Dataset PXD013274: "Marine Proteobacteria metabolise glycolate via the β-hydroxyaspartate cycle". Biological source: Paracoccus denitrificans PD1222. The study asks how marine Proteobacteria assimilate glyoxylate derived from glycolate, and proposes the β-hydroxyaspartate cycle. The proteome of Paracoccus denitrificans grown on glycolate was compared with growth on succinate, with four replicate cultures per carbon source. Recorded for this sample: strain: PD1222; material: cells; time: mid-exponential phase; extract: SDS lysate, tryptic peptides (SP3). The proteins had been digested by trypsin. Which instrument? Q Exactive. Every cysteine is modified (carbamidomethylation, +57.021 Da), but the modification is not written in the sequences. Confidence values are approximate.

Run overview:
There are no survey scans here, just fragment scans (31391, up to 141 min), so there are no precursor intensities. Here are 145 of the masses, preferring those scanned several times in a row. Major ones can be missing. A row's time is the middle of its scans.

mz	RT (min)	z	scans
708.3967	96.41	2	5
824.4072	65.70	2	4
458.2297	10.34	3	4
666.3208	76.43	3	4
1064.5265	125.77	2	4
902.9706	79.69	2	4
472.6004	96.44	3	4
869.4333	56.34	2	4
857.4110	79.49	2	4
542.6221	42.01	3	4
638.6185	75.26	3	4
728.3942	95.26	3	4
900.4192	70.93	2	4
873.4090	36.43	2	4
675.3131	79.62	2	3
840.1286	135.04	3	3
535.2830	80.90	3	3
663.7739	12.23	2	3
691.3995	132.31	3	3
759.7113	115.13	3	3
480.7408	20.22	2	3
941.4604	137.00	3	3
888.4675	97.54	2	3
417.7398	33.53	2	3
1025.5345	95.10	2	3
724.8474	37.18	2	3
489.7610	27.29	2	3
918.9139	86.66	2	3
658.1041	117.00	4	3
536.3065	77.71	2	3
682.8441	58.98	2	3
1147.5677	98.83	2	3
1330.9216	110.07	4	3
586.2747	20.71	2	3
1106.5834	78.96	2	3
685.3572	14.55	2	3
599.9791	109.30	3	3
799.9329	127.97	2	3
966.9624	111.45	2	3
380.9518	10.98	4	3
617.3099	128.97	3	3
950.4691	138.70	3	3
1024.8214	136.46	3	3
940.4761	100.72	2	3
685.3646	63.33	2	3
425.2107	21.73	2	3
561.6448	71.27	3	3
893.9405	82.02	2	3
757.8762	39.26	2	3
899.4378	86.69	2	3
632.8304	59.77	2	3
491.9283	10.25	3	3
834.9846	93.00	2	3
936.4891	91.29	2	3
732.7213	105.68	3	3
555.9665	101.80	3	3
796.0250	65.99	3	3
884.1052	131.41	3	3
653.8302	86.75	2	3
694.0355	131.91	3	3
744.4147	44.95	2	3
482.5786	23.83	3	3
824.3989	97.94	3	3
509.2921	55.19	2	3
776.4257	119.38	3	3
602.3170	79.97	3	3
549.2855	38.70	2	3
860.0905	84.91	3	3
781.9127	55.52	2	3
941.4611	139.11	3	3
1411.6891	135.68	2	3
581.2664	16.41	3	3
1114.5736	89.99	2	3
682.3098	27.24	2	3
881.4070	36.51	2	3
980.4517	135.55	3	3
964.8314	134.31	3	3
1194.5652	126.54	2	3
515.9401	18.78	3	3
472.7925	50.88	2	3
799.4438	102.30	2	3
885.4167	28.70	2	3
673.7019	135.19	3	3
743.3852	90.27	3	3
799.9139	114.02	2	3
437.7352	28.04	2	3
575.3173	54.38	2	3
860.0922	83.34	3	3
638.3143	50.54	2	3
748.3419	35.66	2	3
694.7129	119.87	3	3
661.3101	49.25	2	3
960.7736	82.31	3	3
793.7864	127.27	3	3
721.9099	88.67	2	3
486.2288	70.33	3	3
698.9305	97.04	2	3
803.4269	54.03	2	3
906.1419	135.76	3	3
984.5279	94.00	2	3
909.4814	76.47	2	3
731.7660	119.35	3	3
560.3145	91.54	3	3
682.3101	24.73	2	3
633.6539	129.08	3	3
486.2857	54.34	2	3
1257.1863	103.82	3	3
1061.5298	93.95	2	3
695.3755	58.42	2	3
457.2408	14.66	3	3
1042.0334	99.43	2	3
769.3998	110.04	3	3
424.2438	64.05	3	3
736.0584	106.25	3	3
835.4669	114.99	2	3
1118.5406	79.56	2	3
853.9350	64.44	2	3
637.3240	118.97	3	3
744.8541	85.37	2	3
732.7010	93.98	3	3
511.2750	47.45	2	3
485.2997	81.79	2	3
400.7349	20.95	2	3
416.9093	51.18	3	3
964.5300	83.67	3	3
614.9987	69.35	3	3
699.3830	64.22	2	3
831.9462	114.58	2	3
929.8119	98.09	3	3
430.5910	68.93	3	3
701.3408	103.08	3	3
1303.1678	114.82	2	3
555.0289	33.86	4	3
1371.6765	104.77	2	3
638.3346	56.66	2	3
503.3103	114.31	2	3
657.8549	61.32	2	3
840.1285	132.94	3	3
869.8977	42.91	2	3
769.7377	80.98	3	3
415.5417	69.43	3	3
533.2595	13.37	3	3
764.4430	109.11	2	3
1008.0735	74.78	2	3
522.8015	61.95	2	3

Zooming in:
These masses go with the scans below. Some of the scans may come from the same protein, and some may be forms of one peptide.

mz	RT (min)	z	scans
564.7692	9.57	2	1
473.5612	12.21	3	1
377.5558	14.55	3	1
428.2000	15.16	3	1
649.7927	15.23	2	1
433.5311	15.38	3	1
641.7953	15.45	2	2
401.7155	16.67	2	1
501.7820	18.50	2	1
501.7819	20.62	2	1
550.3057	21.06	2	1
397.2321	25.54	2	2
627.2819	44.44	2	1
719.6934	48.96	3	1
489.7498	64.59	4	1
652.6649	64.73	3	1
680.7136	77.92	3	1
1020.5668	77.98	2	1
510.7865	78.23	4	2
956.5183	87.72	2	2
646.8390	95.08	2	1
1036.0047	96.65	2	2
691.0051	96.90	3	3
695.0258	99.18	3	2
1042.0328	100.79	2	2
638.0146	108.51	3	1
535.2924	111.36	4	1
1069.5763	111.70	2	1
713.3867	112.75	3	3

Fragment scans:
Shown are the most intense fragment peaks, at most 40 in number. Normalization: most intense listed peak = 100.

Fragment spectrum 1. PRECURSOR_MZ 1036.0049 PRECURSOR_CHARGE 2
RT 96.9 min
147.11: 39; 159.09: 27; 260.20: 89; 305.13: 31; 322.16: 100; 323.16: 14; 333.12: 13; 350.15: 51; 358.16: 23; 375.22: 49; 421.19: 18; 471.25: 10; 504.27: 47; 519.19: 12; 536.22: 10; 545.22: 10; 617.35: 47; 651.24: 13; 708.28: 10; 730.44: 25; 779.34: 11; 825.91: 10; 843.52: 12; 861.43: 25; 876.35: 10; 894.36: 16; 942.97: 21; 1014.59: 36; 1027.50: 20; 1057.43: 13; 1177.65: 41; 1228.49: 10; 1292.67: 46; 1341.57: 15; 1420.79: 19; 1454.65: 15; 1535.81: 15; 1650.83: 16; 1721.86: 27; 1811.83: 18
Assigned peaks: y1 +K (147.11) | y2 +L (260.20) | y3 +D (375.22) | y4 +E (504.27) | y5 +L (617.35) | y6 +L (730.44) | y7 +L (843.52) | y9 +GN (1014.59) | y10 +Y (1177.65) | y11 +D (1292.67) | y14 +DDK (1650.83) | y14++ (825.91) | y15 +A (1721.86) | y15++ (861.43) | y16++ +Y (942.97) | b2 +WY (350.15) | b3 +A (421.19) | b4 +D (536.22) | b5 +D (651.24) | b6 +K (779.34) | b7 +D (894.36) | b8 +Y (1057.43) | b10 +GN (1228.49) | b11 +L (1341.57) | b12 +L (1454.65) | b15 +LED (1811.83) | b7-H2O (876.35) | a2 (322.16) | p-NH3++ (1027.50) | LED internal (358.16) | immonium W (159.09)
Best hit: WYADDKDYGNLLLEDLK
Match confidence: high

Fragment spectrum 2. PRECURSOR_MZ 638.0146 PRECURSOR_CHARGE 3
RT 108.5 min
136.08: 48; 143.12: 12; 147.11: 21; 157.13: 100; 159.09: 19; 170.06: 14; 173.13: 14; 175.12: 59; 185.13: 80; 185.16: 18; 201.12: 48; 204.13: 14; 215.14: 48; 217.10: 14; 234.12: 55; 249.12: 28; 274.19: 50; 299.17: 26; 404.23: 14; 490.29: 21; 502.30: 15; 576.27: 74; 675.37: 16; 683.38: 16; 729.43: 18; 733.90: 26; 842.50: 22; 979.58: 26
Assigned peaks: y1 +R (175.12) | y2 +V (274.19) | y4 +VE (502.30) | y6 +NI (729.43) | y7 +L (842.50) | y8 +H (979.58) | y8++ (490.29) | y12++ (683.38) | y13++ +T (733.90) | b2 +LA (185.13) | b3 +N (299.17) | a2 (157.13) | FT internal (249.12)
Best hit: LANFTGSELHLNIVEVR
Match confidence: high

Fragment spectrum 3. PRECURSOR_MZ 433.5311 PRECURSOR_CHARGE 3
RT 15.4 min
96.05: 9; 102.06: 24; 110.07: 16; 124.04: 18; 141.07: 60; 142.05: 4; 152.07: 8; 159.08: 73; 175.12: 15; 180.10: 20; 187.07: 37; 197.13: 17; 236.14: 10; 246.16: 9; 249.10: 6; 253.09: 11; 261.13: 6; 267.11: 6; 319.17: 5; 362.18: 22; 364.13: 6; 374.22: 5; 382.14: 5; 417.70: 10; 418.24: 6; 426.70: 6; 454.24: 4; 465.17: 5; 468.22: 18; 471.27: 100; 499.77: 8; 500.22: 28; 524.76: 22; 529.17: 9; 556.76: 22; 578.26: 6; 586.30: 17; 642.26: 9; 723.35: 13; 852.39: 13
Assigned peaks: y1 +R (175.12) | y2 +A (246.16) | y3 +Q (374.22) | y4 +P (471.27) | y4++ (236.14) | y5 +D (586.30) | y6 +H (723.35) | y6++ (362.18) | y7 +E (852.39) | y7++ (426.70) | y8++ +M[Oxidation] (500.22) | y9++ +I (556.76) | b2 +GE (187.07) | y4-NH3 (454.24) | y7-H2O++ (417.70) | y8-CH4SO++ (468.22) | y9-CH4SO++ (524.76) | a2 (159.08) | EH-H2O internal (249.10) | HD internal (253.09) | IM[Oxidation] internal (261.13) | EH internal (267.11) | EHD-H2O internal (364.13) | EHD internal (382.14) | M[Oxidation]EHD internal (529.17) | immonium E (102.06) | immonium H (110.07)
Best hit: GEIM[Oxidation]EHDPQAR
Match confidence: high

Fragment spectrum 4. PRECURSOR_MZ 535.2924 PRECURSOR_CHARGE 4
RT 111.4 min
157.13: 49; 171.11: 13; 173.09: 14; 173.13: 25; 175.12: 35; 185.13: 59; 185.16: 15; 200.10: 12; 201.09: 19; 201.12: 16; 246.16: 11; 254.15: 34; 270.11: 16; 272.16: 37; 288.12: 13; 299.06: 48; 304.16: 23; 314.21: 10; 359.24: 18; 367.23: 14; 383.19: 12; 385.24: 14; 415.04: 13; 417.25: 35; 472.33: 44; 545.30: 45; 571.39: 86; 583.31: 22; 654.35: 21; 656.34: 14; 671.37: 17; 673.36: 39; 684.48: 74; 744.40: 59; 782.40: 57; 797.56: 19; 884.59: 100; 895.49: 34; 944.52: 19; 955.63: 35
Assigned peaks: y1 +R (175.12) | y2 +E (304.16) | y3 +L (417.25) | y4 +Q (545.30) | y5 +Q (673.36) | y6 +A (744.40) | y8 +SI (944.52) | b5 (583.31) | b6 +A (654.35) | b7 +Q (782.40) | b8 +L (895.49) | y5-NH3 (656.34) | b7-NH3++ (383.19) | AES-H2O internal (270.11) | AES internal (288.12)
Best hit: KPELDAQLVAESIAQQLER
Match confidence: high
Probable co-eluting peptide: IASLLVILAR, 2+, precursor 534.86. Ions: b2 (185.13) | y2 (246.16) | b3 (272.16) | y3 (359.24) | b4 (385.24) | y4 (472.33) | y5 (571.39) | y6 (684.48) | y7 (797.56) | y8 (884.59) | y9 (955.63)

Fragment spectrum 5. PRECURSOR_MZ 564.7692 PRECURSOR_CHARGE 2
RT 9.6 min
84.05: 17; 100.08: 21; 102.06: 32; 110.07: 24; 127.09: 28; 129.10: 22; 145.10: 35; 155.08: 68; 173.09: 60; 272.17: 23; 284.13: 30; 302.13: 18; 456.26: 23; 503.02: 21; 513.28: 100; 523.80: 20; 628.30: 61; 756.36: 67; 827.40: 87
Assigned peaks: y2 +PR (272.17) | y4 +PS (456.26) | y5 +G (513.28) | y6 +D (628.30) | y7 +Q (756.36) | y8 +A (827.40) | b2 +AT (173.09) | b3 +E (302.13) | b2-H2O (155.08) | b3-H2O (284.13) | a2 (145.10) | immonium E-H2O (84.05) | immonium E (102.06)
Best hit: ATEAQDGPSPR
Match confidence: high

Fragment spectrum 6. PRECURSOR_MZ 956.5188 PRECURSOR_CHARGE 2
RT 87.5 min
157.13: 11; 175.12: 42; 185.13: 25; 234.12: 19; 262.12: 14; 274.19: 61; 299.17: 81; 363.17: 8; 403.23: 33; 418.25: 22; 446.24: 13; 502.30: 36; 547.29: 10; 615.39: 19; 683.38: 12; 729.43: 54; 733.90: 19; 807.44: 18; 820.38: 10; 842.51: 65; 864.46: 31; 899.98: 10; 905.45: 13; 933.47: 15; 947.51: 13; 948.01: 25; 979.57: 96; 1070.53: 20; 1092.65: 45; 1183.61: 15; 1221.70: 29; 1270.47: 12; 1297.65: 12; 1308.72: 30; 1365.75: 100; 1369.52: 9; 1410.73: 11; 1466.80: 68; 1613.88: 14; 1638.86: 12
The same neutral mass as scan 2, in a different charge state, but 21 min earlier. The peaks in common include scan 2's y1, y2, y4, y6, y7, y8, y12++ and y13++.
Assigned peaks: y1 +R (175.12) | y2 +V (274.19) | y3 +E (403.23) | y4 +V (502.30) | y5 +I (615.39) | y6 +N (729.43) | y7 +L (842.51) | y8 +H (979.57) | y9 +L (1092.65) | y10 +E (1221.70) | y11 +S (1308.72) | y12 +G (1365.75) | y12++ (683.38) | y13 +T (1466.80) | y13++ (733.90) | y14 +F (1613.88) | y14++ (807.44) | y15++ +N (864.46) | y16++ +A (899.98) | b2 +LA (185.13) | b3 +N (299.17) | b4 +F (446.24) | b5 +T (547.29) | b8 +GSE (820.38) | b9 +L (933.47) | b10 +H (1070.53) | b11 +L (1183.61) | b12 +N (1297.65) | b13 +I (1410.73) | b15 +VE (1638.86) | a2 (157.13) | a4 (418.25) | p-H2O++ (947.51) | p-NH3++ (948.01) | NF-CO internal (234.12) | NF internal (262.12) | NFT internal (363.17)
Best hit: LANFTGSELHLNIVEVR
Match confidence: high

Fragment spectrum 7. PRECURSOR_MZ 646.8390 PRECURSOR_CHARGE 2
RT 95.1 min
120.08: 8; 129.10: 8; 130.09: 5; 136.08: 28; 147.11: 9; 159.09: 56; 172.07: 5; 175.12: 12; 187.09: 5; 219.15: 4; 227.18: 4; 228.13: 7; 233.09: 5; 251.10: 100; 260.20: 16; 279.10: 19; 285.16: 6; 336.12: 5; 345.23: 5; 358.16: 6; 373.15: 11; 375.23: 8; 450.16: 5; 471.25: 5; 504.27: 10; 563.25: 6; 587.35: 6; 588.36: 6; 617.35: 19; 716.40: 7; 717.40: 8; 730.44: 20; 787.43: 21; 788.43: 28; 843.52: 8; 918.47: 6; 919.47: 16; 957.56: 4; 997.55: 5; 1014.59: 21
Relative to scan 1, this peptide measures about 778.33 Da lighter. Recurring here: that scan's y1, y2, y3, y4, y5, y6, y7 and y9. Shifted by that mass: that scan's b8 to 279.10 (b2 here), b10 to 450.16 (b4 here), b11 to 563.25 (b5 here).
Assigned peaks: y1 +K (147.11) | y2 +L (260.20) | y3 +D (375.23) | y4 +E (504.27) | y5 +L (617.35) | y6 +L (730.44) | y7 +L (843.52) | y8 +N (957.56) | y9 +G (1014.59) | b2 +DY (279.10) | b3 +G (336.12) | b4 +N (450.16) | b5 +L (563.25) | y1-H2O (129.10) | y1-NH3 (130.09) | y9-NH3 (997.55) | a2 (251.10) | GN internal (172.07) | LL internal (227.18) | NL internal (228.13) | GNL internal (285.16) | LED internal (358.16) | LLED internal (471.25) | immonium Y (136.08)
Best hit: DYGNLLLEDLK
Match confidence: high
Probable co-eluting peptide: ADWMAELEAVR, 2+, precursor 645.81. Ions: y1 (175.12) | y3 (345.23) | b3 (373.15) | y5 (587.35) | y6 (716.40) | y7 (787.43) | y8 (918.47)

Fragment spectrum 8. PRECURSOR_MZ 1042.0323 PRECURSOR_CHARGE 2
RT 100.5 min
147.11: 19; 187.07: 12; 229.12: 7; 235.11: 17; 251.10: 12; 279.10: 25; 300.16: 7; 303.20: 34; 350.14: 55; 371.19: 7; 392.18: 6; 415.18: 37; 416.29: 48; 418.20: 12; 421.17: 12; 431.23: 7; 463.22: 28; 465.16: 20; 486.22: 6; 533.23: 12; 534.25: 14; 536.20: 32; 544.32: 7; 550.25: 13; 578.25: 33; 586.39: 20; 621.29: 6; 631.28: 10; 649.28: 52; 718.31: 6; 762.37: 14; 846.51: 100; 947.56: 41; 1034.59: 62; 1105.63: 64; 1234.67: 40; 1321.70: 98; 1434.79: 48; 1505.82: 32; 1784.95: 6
Assigned peaks: y1 +K (147.11) | y3 +GV (303.20) | y4 +I (416.29) | y6 +GI (586.39) | y8 +PY (846.51) | y9 +T (947.56) | y10 +S (1034.59) | y11 +A (1105.63) | y12 +E (1234.67) | y13 +S (1321.70) | y14 +L (1434.79) | y15 +A (1505.82) | b2 +AD (187.07) | b3 +I (300.16) | b4 +D (415.18) | b5 +Y (578.25) | b6 +A (649.28) | b7 +L (762.37) | y11-H2O++ (544.32) | b6-H2O (631.28) | a5 (550.25) | a6 (621.29) | DI internal (229.12) | YA internal (235.11) | DY-CO internal (251.10) | DY internal (279.10) | DYA internal (350.14) | IDY internal (392.18) | PYGI internal (431.23) | IDYA internal (463.22)
Best hit: ADIDYALSEASTPYGIIGVK
Match confidence: high

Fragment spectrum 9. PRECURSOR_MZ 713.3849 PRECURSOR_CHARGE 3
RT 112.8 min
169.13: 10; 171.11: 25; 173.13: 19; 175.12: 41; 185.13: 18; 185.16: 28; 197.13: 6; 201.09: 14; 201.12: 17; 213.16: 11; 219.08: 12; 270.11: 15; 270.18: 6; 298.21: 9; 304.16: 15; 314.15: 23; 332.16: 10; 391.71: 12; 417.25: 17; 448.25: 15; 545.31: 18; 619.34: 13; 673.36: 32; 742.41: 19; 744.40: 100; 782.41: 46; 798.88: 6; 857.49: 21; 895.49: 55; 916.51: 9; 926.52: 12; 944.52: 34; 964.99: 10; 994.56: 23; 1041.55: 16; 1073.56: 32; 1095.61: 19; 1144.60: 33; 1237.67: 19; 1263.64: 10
Same neutral mass as scan 4, at another charge. Shared peaks include scan 4's b8, y1, y2, y3, y4, y5, y6 and y8.
Assigned peaks: y1 +R (175.12) | y2 +E (304.16) | y3 +L (417.25) | y4 +Q (545.31) | y5 +Q (673.36) | y6 +A (744.40) | y7 +I (857.49) | y8 +S (944.52) | y9 +E (1073.56) | y10 +A (1144.60) | b7 (782.41) | b7++ (391.71) | b8 +L (895.49) | b8++ (448.25) | b9 +V (994.56) | VA internal (171.11) | SI-CO internal (173.13) | IA internal (185.13) | LV-CO internal (185.16) | AE internal (201.09) | SI internal (201.12) | LV internal (213.16)
Best hit: KPELDAQLVAESIAQQLER
Match confidence: high

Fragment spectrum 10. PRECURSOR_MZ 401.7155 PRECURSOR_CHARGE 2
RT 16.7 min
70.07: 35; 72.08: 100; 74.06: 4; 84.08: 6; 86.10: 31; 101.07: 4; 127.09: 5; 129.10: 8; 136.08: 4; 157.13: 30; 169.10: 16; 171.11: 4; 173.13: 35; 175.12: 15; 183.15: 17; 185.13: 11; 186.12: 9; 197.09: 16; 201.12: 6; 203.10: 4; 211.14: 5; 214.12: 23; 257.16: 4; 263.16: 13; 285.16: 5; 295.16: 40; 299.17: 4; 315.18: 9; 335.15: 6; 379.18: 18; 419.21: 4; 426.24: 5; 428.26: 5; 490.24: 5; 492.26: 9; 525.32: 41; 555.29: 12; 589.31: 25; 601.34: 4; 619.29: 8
Assigned peaks: y1 +R (175.12) | y3 +GM[Oxidation] (379.18) | y4 +I (492.26) | y5 +P (589.31) | y5++ (295.16) | b2 +VN (214.12) | y3-CH4SO (315.18) | y4-CH4SO (428.26) | y5-CH4SO (525.32) | y5-CH4SO++ (263.16) | b2-NH3 (197.09) | a2 (186.12) | IG internal (171.11) | PI-CO internal (183.15) | PI internal (211.14) | immonium P (70.07) | immonium V (72.08) | immonium L/I (86.10)
Best hit: VNPIGM[Oxidation]R
Match confidence: high

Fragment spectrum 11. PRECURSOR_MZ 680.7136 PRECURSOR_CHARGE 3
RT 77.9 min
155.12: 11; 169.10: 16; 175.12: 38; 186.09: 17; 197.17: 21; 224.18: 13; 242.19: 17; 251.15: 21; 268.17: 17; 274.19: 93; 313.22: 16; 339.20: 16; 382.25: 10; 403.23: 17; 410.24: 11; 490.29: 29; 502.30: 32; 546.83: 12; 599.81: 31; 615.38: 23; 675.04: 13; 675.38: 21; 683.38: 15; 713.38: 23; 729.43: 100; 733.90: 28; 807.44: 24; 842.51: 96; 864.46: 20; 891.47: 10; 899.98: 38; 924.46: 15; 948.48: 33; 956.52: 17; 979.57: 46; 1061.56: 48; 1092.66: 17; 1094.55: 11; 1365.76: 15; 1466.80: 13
Against scan 6, the neutral mass is about 128.10 Da heavier. Shared peaks include scan 6's y9, y12, y12++, y13, y13++, y14++, y15++ and y16++. Shifted by that mass: scan 6's b2 to 313.22 (b3 here), b5 to 675.38 (b6 here), b8 to 948.48 (b9 here), b9 to 1061.56 (b10 here).
Assigned peaks: y1 +R (175.12) | y2 +V (274.19) | y3 +E (403.23) | y4 +V (502.30) | y5 +I (615.38) | y6 +N (729.43) | y7 +L (842.51) | y8 +H (979.57) | y8++ (490.29) | y9 +L (1092.66) | y9++ (546.83) | y12 +GSE (1365.76) | y12++ (683.38) | y13 +T (1466.80) | y13++ (733.90) | y14++ +F (807.44) | y15++ +N (864.46) | y16++ +A (899.98) | y17++ +L (956.52) | b2 +KL (242.19) | b3 +A (313.22) | b6 +NFT (675.38) | b9 +GSE (948.48) | b10 +L (1061.56) | b11++ +H (599.81) | b13++ +LN (713.38) | b2-H2O (224.18) | p-NH3+++ (675.04) | AN internal (186.09) | LH internal (251.15)
Best hit: KLANFTGSELHLNIVEVR
Match confidence: high

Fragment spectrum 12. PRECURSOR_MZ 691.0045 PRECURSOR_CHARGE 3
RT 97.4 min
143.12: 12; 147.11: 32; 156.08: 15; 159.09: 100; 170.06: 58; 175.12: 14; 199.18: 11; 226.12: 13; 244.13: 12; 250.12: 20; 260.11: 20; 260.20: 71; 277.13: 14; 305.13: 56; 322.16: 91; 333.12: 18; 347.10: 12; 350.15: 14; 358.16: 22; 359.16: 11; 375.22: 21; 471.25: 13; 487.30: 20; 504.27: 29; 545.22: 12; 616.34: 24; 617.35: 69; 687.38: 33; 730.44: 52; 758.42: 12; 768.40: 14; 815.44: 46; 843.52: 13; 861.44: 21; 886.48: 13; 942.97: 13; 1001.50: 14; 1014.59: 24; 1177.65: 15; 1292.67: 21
Same neutral mass as scan 1, in a different charge state and at about the same time. Recurring here: scan 1's y4, y5, y6, y7, y10, y11, y15++ and y16++.
Assigned peaks: y1 +K (147.11) | y2 +L (260.20) | y3 +D (375.22) | y4 +E (504.27) | y5 +L (617.35) | y6 +L (730.44) | y7 +L (843.52) | y10 +YGN (1177.65) | y11 +D (1292.67) | y13++ +DK (768.40) | y15++ +AD (861.44) | y16++ +Y (942.97) | b2 +WY (350.15) | a2 (322.16) | DK internal (244.13) | LED internal (358.16) | DDK internal (359.16) | LLED internal (471.25) | immonium W (159.09)
Best hit: WYADDKDYGNLLLEDLK
Match confidence: high
Probable co-eluting peptide: GLPTALTLACADAGAAEALQR, 3+, precursor 690.69. Ions: y1 (175.12) | y4 (487.30) | y5 (616.34) | y6 (687.38) | y8 (815.44) | y9 (886.48) | y10 (1001.50)

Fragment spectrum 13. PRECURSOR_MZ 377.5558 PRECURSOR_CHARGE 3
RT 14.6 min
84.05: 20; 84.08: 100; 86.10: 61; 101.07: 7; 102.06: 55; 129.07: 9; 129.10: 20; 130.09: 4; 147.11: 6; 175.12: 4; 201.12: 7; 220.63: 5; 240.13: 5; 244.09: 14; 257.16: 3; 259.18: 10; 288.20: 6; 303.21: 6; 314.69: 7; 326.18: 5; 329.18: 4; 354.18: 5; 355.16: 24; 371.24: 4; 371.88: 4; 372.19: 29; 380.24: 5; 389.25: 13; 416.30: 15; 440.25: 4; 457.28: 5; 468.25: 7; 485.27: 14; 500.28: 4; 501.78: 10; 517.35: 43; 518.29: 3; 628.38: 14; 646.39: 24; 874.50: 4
Assigned peaks: y1 +K (147.11) | y2 +R (303.21) | y3 +L (416.30) | y4 +T (517.35) | y4++ (259.18) | y5 +E (646.39) | y6++ +I (380.24) | y7 +D (874.50) | y9++ +GA (501.78) | b3 +KGA (257.16) | b4 +D (372.19) | b5 +I (485.27) | y1-H2O (129.10) | y1-NH3 (130.09) | y5-H2O (628.38) | y5-H2O++ (314.69) | y6-H2O++ (371.24) | b3-NH3 (240.13) | b4-H2O (354.18) | b4-NH3 (355.16) | b5-NH3 (468.25) | a5 (457.28) | p-NH3+++ (371.88) | GA-CO internal (101.07) | GA internal (129.07) | GAD internal (244.09) | ETLR internal (500.28) | immonium E-H2O (84.05) | immonium K-NH3 (84.08) | immonium L/I (86.10) | immonium E (102.06)
Best hit: KGADIETLRK
Match confidence: high

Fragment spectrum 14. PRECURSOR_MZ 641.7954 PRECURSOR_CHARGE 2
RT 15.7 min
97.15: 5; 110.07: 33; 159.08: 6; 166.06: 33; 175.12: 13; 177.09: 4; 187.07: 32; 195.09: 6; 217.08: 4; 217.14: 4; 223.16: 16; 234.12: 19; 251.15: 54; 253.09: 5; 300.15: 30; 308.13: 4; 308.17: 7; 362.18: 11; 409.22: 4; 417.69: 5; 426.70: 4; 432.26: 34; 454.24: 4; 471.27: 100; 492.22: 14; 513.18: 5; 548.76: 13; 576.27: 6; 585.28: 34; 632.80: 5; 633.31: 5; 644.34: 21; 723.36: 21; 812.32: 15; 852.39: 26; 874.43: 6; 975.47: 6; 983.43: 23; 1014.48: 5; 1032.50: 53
Against scan 3, this peptide measures about 16.00 Da lighter. Shared peaks include scan 3's b2, y1, y4, y6, y6++, y7 and y7++. Moved by the same mass, divided by the ion's charge: that scan's y8++ to 492.22, y9++ to 548.76.
Assigned peaks: y1 +R (175.12) | y4 +PQA (471.27) | y6 +HD (723.36) | y6++ (362.18) | y7 +E (852.39) | y7++ (426.70) | y8 +M (983.43) | y8++ (492.22) | y9++ +I (548.76) | b2 +GE (187.07) | b3 +I (300.15) | b7 (812.32) | y4-NH3 (454.24) | y7-H2O++ (417.69) | a2 (159.08) | p-H2O++ (632.80) | HD internal (253.09) | MEHD internal (513.18) | immonium H (110.07)
Best hit: GEIMEHDPQAR
Match confidence: high

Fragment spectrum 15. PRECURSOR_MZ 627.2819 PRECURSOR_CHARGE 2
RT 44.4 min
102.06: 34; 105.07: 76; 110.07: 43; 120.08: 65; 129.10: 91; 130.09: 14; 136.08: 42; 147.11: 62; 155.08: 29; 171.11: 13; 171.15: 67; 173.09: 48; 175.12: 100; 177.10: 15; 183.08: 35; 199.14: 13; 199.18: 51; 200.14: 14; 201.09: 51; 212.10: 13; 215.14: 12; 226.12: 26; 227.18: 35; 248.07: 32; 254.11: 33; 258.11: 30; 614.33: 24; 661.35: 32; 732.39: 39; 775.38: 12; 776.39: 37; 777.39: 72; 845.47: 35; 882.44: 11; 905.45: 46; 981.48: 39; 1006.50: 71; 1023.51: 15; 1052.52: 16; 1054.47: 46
Assigned peaks: y1 +R (175.12) | y4 +YLY (614.33) | y5 +Y (777.39) | y7 +GA (905.45) | y8 +T (1006.50) | b2 +SC (248.07) | immonium Y (136.08)
Best hit: SCTGAYYLYR
Match confidence: high

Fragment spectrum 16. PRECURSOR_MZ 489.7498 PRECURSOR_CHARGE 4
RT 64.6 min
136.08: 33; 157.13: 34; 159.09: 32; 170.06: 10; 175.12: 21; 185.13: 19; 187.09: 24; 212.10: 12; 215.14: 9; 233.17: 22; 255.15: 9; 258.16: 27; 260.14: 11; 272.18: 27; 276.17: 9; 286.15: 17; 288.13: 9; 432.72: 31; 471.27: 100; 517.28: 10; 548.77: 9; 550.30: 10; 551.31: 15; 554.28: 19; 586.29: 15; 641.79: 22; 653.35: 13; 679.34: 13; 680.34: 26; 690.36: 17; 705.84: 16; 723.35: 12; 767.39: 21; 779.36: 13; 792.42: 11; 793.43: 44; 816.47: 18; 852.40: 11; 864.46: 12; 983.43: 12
Relative to scan 14, this peptide measures about 673.39 Da heavier. Recurring here: scan 14's y1, y4, y6, y7, y8 and y9++.
Assigned peaks: y1 +R (175.12) | y4 +PQA (471.27) | y5 +D (586.29) | y6 +H (723.35) | y7 +E (852.40) | y8 +M (983.43) | y9++ +I (548.77) | y11++ +GE (641.79) | y12++ +K (705.84) | y13++ +F (779.36) | b2 +VW (286.15) | a2 (258.16) | immonium W (159.09)
Best hit: VWIFKGEIMEHDPQAR
Match confidence: high

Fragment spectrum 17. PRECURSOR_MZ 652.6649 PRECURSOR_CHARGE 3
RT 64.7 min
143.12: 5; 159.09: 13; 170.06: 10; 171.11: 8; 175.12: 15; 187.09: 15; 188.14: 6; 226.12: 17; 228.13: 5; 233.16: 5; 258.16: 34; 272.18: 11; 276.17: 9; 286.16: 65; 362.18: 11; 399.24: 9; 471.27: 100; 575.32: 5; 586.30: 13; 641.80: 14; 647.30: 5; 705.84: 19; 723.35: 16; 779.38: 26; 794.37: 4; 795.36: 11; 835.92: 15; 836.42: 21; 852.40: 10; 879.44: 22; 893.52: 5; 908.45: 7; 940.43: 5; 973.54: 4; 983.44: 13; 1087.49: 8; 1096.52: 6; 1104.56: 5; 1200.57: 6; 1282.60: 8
Same neutral mass as scan 16, in a different charge state and at about the same time. Shared peaks include that scan's y4, y5, y6, y7, y8, y11++, y12++ and y13++.
Assigned peaks: y1 +R (175.12) | y4 +PQA (471.27) | y5 +D (586.30) | y6 +H (723.35) | y6++ (362.18) | y7 +E (852.40) | y8 +M (983.44) | y9 +I (1096.52) | y11 +GE (1282.60) | y11++ (641.80) | y12++ +K (705.84) | y13++ +F (779.38) | y14++ +I (835.92) | b2 +VW (286.16) | b3 +I (399.24) | b8 (973.54) | a2 (258.16) | PQ internal (226.12) | FK internal (276.17) | immonium W (159.09) | y14++ 13C (836.42)
Best hit: VWIFKGEIMEHDPQAR
Match confidence: high

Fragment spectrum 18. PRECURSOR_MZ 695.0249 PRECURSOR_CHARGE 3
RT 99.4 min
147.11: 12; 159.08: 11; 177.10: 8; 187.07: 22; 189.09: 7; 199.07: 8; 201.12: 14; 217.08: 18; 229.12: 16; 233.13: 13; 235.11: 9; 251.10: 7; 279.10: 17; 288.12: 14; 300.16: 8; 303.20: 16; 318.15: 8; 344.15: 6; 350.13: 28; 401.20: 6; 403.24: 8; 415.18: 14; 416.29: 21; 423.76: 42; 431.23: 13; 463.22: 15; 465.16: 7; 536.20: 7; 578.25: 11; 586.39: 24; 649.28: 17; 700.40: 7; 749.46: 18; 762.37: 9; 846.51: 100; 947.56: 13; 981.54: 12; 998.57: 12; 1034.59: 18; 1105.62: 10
Same neutral mass as scan 8, in a different charge state. Shared peaks include scan 8's y1, y3, y4, y6, y8, y9, y10 and y11.
Assigned peaks: y1 +K (147.11) | y3 +GV (303.20) | y4 +I (416.29) | y6 +GI (586.39) | y7 +Y (749.46) | y8 +P (846.51) | y8++ (423.76) | y9 +T (947.56) | y10 +S (1034.59) | y11 +A (1105.62) | b2 +AD (187.07) | b3 +I (300.16) | b4 +D (415.18) | b5 +Y (578.25) | b6 +A (649.28) | b7 +L (762.37) | a2 (159.08) | ST internal (189.09) | SE-H2O internal (199.07) | LS internal (201.12) | SE internal (217.08) | DI internal (229.12) | YA internal (235.11) | DY-CO internal (251.10) | DY internal (279.10) | SEA internal (288.12) | PYG internal (318.15) | DID internal (344.15) | DYA internal (350.13) | ALSE internal (401.20) | PYGI internal (431.23) | IDYA internal (463.22)
Best hit: ADIDYALSEASTPYGIIGVK
Match confidence: high

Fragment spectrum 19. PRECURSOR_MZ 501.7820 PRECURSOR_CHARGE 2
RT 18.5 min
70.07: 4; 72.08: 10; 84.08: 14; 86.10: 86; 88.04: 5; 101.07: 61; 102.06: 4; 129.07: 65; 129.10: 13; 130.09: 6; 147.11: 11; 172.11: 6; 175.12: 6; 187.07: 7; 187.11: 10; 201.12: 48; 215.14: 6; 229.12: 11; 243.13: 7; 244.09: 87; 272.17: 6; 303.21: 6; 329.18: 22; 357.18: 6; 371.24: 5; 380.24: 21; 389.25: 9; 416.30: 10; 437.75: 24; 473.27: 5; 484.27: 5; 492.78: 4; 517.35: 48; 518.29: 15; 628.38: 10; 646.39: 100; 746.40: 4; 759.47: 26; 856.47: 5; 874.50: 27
Compared with scan 13, this peptide measures about 128.10 Da lighter. Shared peaks include that scan's y1, y2, y3, y4, y5, y6++ and y7. Moved by the same mass: that scan's b3 to 129.07 (b2 here), b4 to 244.09 (b3 here), b5 to 357.18 (b4 here).
Assigned peaks: y1 +K (147.11) | y2 +R (303.21) | y3 +L (416.30) | y4 +T (517.35) | y5 +E (646.39) | y6 +I (759.47) | y6++ (380.24) | y7 +D (874.50) | y7++ (437.75) | y8++ +A (473.27) | b2 +GA (129.07) | b3 +D (244.09) | b4 +I (357.18) | y1-H2O (129.10) | y1-NH3 (130.09) | y5-H2O (628.38) | a2 (101.07) | a4 (329.18) | p-H2O++ (492.78) | AD internal (187.07) | DI-CO internal (201.12) | TL internal (215.14) | DI internal (229.12) | IE internal (243.13) | TLR internal (371.24) | immonium K-NH3 (84.08) | immonium L/I (86.10) | immonium D (88.04) | immonium E (102.06)
Best hit: GADIETLRK
Match confidence: high

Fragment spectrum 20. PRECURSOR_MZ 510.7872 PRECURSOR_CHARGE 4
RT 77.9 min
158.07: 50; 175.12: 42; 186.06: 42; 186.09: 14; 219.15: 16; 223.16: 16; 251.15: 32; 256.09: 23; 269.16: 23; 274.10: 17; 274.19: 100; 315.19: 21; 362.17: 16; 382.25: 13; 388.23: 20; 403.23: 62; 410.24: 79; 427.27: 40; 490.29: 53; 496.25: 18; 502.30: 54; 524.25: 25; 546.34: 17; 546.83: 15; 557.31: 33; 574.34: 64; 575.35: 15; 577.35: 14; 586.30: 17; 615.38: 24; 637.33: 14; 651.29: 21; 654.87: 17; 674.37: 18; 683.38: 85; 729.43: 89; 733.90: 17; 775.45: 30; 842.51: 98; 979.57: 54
Same neutral mass as scan 11, in a different charge state and at about the same time. Recurring here: that scan's y5, y6, y7, y8, y8++, y9++, y12++ and y13++.
Assigned peaks: y1 +R (175.12) | y2 +V (274.19) | y3 +E (403.23) | y4 +V (502.30) | y5 +I (615.38) | y6 +N (729.43) | y7 +L (842.51) | y8 +H (979.57) | y8++ (490.29) | y9++ +L (546.83) | y11++ +SE (654.87) | y12++ +G (683.38) | y13++ +T (733.90) | b4 (427.27) | b5 +F (574.34) | y12-H2O++ (674.37) | b4-NH3 (410.24) | b5-NH3 (557.31) | a5 (546.34) | AN internal (186.09) | LH-CO internal (223.16) | LH internal (251.15) | GSE-H2O internal (256.09) | GSE internal (274.10)
Best hit: KLANFTGSELHLNIVEVR
Match confidence: high

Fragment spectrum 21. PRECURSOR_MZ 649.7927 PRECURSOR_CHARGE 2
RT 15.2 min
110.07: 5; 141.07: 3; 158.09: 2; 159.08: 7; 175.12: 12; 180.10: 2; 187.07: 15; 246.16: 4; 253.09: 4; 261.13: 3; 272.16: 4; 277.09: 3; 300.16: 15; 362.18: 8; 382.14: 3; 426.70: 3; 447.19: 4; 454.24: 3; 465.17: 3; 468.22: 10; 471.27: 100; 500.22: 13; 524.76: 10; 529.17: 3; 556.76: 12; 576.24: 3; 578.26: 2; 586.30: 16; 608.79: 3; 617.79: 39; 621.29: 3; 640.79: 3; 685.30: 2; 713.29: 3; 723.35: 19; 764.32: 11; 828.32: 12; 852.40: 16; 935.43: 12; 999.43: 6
Same neutral mass as scan 3, in a different charge state and at about the same time. Shared peaks include scan 3's y4, y5, y6, y6++, y7, y7++, y8++ and y9++.
Assigned peaks: y1 +R (175.12) | y2 +A (246.16) | y4 +PQ (471.27) | y5 +D (586.30) | y6 +H (723.35) | y6++ (362.18) | y7 +E (852.40) | y7++ (426.70) | y8 +M[Oxidation] (999.43) | y8++ (500.22) | y9++ +I (556.76) | b2 +GE (187.07) | b3 +I (300.16) | b4 +M[Oxidation] (447.19) | b5 +E (576.24) | b6 +H (713.29) | b7 +D (828.32) | y1-NH3 (158.09) | y4-NH3 (454.24) | y8-CH4SO (935.43) | y8-CH4SO++ (468.22) | y9-CH4SO++ (524.76) | b7-CH4SO (764.32) | a2 (159.08) | a3 (272.16) | a6 (685.30) | p-CH4SO++ (617.79) | p-H2O++ (640.79) | HD internal (253.09) | IM[Oxidation] internal (261.13) | M[Oxidation]E internal (277.09) | EHD internal (382.14) | M[Oxidation]EHD internal (529.17) | immonium H (110.07)
Best hit: GEIM[Oxidation]EHDPQAR
Match confidence: high

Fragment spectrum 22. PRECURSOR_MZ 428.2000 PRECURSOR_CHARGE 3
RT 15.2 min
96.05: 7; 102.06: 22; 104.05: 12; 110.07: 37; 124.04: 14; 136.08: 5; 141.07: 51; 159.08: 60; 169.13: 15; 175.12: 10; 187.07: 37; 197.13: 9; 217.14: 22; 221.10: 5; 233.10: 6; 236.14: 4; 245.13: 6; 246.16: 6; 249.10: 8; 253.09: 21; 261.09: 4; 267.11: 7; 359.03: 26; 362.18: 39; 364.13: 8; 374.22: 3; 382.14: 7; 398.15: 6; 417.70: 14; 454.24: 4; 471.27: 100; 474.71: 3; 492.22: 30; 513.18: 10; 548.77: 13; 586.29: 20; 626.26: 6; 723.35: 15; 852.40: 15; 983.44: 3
Same neutral mass as scan 14, in a different charge state. The peaks in common include scan 14's y1, y4, y6, y6++, y7, y8, y8++ and y9++.
Assigned peaks: y1 +R (175.12) | y2 +A (246.16) | y3 +Q (374.22) | y4 +P (471.27) | y4++ (236.14) | y5 +D (586.29) | y6 +H (723.35) | y6++ (362.18) | y7 +E (852.40) | y8 +M (983.44) | y8++ (492.22) | y9++ +I (548.77) | b2 +GE (187.07) | y4-NH3 (454.24) | y7-H2O++ (417.70) | a2 (159.08) | IM-CO internal (217.14) | ME-CO internal (233.10) | IM internal (245.13) | EH-H2O internal (249.10) | HD internal (253.09) | ME internal (261.09) | EH internal (267.11) | EHD-H2O internal (364.13) | EHD internal (382.14) | MEH internal (398.15) | MEHD internal (513.18) | immonium E (102.06) | immonium M (104.05) | immonium H (110.07)
Best hit: GEIMEHDPQAR
Match confidence: high

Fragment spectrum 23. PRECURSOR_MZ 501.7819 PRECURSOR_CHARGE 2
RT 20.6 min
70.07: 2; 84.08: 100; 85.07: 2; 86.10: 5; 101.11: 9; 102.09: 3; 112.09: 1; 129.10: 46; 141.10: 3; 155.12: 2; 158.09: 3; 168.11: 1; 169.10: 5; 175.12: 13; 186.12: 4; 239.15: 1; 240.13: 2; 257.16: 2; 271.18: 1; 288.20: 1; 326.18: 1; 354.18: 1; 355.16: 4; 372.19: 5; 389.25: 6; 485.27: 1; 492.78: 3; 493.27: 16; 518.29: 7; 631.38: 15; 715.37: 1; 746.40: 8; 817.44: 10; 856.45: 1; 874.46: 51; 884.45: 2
Against scan 13, this peptide measures about 128.10 Da lighter. Recurring here: that scan's b3, b4 and b5. Moved by the same mass: scan 13's y2 to 175.12 (y1 here), y3 to 288.20 (y2 here), y4 to 389.25 (y3 here), y5 to 518.29 (y4 here), y7 to 746.40 (y6 here).
Assigned peaks: y1 +R (175.12) | y2 +L (288.20) | y3 +T (389.25) | y4 +E (518.29) | y5 +I (631.38) | y6 +D (746.40) | y7 +A (817.44) | y8 +G (874.46) | b2 +KG (186.12) | b3 +A (257.16) | b4 +D (372.19) | b5 +I (485.27) | b7 +ET (715.37) | y1-NH3 (158.09) | y2-NH3 (271.18) | y8-H2O (856.45) | b2-H2O (168.11) | b2-NH3 (169.10) | b3-H2O (239.15) | b3-NH3 (240.13) | b4-H2O (354.18) | b4-NH3 (355.16) | a1 (101.11) | p-H2O++ (492.78) | p-NH3++ (493.27) | immonium K-NH3 (84.08) | immonium L/I (86.10) | immonium R-NH3 (112.09)
Best hit: KGADIETLR
Match confidence: high

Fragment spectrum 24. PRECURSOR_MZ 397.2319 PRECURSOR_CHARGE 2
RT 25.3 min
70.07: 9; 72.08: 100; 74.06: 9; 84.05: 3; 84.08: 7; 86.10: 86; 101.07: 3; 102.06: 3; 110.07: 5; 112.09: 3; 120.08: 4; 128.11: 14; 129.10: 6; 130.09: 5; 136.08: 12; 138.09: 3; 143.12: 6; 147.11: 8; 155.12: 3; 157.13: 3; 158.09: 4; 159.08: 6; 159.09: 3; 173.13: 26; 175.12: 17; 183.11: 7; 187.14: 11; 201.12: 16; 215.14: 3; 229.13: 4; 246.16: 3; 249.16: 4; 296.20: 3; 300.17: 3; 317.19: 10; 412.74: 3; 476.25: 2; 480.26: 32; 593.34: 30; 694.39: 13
Assigned peaks: y1 +R (175.12) | y2 +A (246.16) | y3 +A (317.19) | y4 +Y (480.26) | y5 +I (593.34) | y6 +T (694.39) | b2 +VT (201.12) | y1-NH3 (158.09) | y2-NH3 (229.13) | y3-NH3 (300.17) | b2-H2O (183.11) | b3-H2O (296.20) | a2 (173.13) | TI-CO internal (187.14) | TI internal (215.14) | immonium V (72.08) | immonium T (74.06) | immonium L/I (86.10) | immonium R-NH3 (112.09) | immonium Y (136.08)
Best hit: VTIYAAR
Match confidence: high

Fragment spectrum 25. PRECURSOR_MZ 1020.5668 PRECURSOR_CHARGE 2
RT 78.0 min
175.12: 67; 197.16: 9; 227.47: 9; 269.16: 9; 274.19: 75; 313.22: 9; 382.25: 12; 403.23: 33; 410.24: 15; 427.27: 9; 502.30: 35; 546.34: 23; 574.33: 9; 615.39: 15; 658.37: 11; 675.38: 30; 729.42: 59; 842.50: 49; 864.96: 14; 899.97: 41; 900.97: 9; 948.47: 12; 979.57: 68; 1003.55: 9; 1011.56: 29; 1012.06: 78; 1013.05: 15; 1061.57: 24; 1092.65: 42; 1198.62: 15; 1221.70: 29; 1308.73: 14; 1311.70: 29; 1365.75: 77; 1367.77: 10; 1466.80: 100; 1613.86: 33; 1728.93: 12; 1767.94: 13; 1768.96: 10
The same neutral mass as scan 11, at another charge and at about the same time. Recurring here: that scan's y5, y6, y7, y8, y9, y12, y13 and y16++.
Assigned peaks: y1 +R (175.12) | y2 +V (274.19) | y3 +E (403.23) | y4 +V (502.30) | y5 +I (615.39) | y6 +N (729.42) | y7 +L (842.50) | y8 +H (979.57) | y9 +L (1092.65) | y10 +E (1221.70) | y11 +S (1308.73) | y12 +G (1365.75) | y13 +T (1466.80) | y14 +F (1613.86) | y16++ +AN (899.97) | b3 +KLA (313.22) | b4 +N (427.27) | b5 +F (574.33) | b6 +T (675.38) | b9 +GSE (948.47) | b10 +L (1061.57) | b11 +H (1198.62) | b12 +L (1311.70) | b4-NH3 (410.24) | b6-NH3 (658.37) | a5 (546.34) | p-H2O++ (1011.56) | p-NH3++ (1012.06)
Best hit: KLANFTGSELHLNIVEVR
Match confidence: high

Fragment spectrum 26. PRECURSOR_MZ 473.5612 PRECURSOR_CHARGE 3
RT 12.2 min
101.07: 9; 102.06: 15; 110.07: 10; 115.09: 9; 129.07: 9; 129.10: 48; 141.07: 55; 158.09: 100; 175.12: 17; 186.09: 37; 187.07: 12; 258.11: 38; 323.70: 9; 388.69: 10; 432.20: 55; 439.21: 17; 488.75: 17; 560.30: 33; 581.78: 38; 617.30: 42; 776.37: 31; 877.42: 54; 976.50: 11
Assigned peaks: y1 +R (175.12) | y3 +PC (432.20) | y4 +K (560.30) | y6 +SE (776.37) | y6++ (388.69) | y7 +T (877.42) | y7++ (439.21) | y8 +V (976.50) | y8++ (488.75) | y10++ +GE (581.78) | y11++ +A (617.30) | b2 +NA (186.09) | a2 (158.09) | AG-CO internal (101.07) | AG internal (129.07) | GE internal (187.07) | AGE internal (258.11) | immonium E (102.06)
Best hit: NAAGEVTSEKPCR
Match confidence: high

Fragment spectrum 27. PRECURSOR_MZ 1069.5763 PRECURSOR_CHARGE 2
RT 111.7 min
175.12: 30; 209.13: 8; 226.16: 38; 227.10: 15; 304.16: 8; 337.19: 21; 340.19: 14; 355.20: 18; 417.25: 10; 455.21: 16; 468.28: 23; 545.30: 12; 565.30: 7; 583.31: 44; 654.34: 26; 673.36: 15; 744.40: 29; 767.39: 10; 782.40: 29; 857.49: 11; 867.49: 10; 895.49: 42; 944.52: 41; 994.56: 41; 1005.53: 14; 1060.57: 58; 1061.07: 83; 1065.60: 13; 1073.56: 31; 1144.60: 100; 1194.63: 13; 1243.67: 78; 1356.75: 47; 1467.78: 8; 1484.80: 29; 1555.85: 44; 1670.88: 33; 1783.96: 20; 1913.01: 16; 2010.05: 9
Same neutral mass as scan 4, in a different charge state and at about the same time. The peaks in common include scan 4's b8, y1, y2, y3, y4, y5, y6 and y8.
Assigned peaks: y1 +R (175.12) | y2 +E (304.16) | y3 +L (417.25) | y4 +Q (545.30) | y5 +Q (673.36) | y6 +A (744.40) | y7 +I (857.49) | y8 +S (944.52) | y9 +E (1073.56) | y10 +A (1144.60) | y11 +V (1243.67) | y12 +L (1356.75) | y13 +Q (1484.80) | y14 +A (1555.85) | y15 +D (1670.88) | y16 +L (1783.96) | y17 +E (1913.01) | y18 +P (2010.05) | y18++ (1005.53) | b2 +KP (226.16) | b3 +E (355.20) | b4 +L (468.28) | b5 +D (583.31) | b6 +A (654.34) | b7 +Q (782.40) | b8 +L (895.49) | b9 +V (994.56) | b10 +A (1065.60) | b11 +E (1194.63) | y13-NH3 (1467.78) | b2-NH3 (209.13) | b3-H2O (337.19) | b5-H2O (565.30) | a8 (867.49) | p-H2O++ (1060.57) | p-NH3++ (1061.07) | PE internal (227.10) | PEL internal (340.19) | PELD internal (455.21)
Best hit: KPELDAQLVAESIAQQLER
Match confidence: high

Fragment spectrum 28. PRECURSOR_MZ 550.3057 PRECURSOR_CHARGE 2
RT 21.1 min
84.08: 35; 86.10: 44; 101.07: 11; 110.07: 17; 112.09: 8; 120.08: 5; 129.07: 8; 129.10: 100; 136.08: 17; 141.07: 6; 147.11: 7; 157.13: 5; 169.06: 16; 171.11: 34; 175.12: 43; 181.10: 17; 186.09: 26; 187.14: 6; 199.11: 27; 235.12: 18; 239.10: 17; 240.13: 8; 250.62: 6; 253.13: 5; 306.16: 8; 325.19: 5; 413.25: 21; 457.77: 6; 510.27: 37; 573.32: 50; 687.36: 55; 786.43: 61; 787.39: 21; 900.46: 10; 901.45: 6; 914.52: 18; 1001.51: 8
Assigned peaks: y1 +R (175.12) | y2 +M (306.16) | y5 +PIG (573.32) | y6 +N (687.36) | y7 +V (786.43) | y8 +K (914.52) | y8++ (457.77) | b2 +GQ (186.09) | b4 +KV (413.25) | b2-NH3 (169.06) | b5-NH3 (510.27) | IG internal (171.11) | NPI internal (325.19) | immonium K-NH3 (84.08) | immonium L/I (86.10) | immonium Q (101.07) | immonium R-NH3 (112.09)
Best hit: GQKVNPIGMR
Match confidence: high

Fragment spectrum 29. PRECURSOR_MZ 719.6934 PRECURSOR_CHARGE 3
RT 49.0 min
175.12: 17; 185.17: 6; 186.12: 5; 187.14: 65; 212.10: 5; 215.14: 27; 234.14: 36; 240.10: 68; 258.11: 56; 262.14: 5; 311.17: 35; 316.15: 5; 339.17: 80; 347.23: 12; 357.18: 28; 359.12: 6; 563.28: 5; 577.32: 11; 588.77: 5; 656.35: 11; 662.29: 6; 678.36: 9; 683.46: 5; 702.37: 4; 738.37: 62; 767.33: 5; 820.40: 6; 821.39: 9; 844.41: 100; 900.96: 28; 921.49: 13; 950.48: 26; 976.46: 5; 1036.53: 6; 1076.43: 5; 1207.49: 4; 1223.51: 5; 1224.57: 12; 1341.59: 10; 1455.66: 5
Assigned peaks: y2 +SK (234.14) | y3 +I (347.23) | y5 +TE (577.32) | y6 +T (678.36) | y9 +GSV (921.49) | y10 +D (1036.53) | y14++ (738.37) | y16++ +PD (844.41) | y17++ +L (900.96) | y18++ +V (950.48) | b2 +EQ (258.11) | b3 +V (357.18) | b2-H2O (240.10) | b3-H2O (339.17)
Best hit: EQVLPDARPDDGSVTTEISK
Match confidence: high

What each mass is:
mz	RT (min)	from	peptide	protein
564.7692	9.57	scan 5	ATEAQDGPSPR	rpsC
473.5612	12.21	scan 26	NAAGEVTSEKPCR	Uncharacterized protein (A1B7G9)
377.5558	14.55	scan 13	KGADIETLRK	rpsC
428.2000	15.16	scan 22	GEIMEHDPQAR	rpsC
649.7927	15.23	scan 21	GEIM[Oxidation]EHDPQAR	rpsC
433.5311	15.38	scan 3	GEIM[Oxidation]EHDPQAR	rpsC
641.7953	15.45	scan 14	GEIMEHDPQAR	rpsC
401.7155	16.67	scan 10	VNPIGM[Oxidation]R	rpsC
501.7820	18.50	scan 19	GADIETLRK	rpsC
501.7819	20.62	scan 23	KGADIETLR	rpsC
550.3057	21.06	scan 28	GQKVNPIGMR	rpsC
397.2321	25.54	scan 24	VTIYAAR	rpsC
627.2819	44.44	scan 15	SCTGAYYLYR	Uncharacterized protein (A1B7G9)
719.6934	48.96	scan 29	EQVLPDARPDDGSVTTEISK	Uncharacterized protein (A1B7G9)
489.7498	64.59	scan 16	VWIFKGEIMEHDPQAR	rpsC
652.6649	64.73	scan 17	VWIFKGEIMEHDPQAR	rpsC
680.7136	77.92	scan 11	KLANFTGSELHLNIVEVR	rpsC
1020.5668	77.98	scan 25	KLANFTGSELHLNIVEVR	rpsC
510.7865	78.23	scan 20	KLANFTGSELHLNIVEVR	rpsC
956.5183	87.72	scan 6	LANFTGSELHLNIVEVR	rpsC
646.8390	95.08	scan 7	DYGNLLLEDLK	rpsC
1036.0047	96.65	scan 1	WYADDKDYGNLLLEDLK	rpsC
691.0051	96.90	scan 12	WYADDKDYGNLLLEDLK	rpsC
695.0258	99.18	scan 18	ADIDYALSEASTPYGIIGVK	rpsC
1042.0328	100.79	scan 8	ADIDYALSEASTPYGIIGVK	rpsC
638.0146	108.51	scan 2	LANFTGSELHLNIVEVR	rpsC
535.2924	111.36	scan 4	KPELDAQLVAESIAQQLER	rpsC
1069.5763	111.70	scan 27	KPELDAQLVAESIAQQLER	rpsC
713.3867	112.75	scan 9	KPELDAQLVAESIAQQLER	rpsC

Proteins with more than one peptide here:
- Scans 1, 2, 3, 4, 5, 6, 7, 8, 9, 10, 11, 12, 13, 14, 16, 17, 18, 19, 20, 21, 22, 23, 24, 25, 27 and 28: 15 peptides of Small ribosomal subunit protein uS3 (rpsC, A1B033). These scans cover residues 2-11, 22-38, 66-72, 80-126, 180-215 and 219-229 of its 240 residues.
- Scans 15, 26 and 29: 3 peptides of Uncharacterized protein (Pden_3390, A1B7G9). These scans cover residues 354-373, 466-475 and 867-879 of its 953 residues.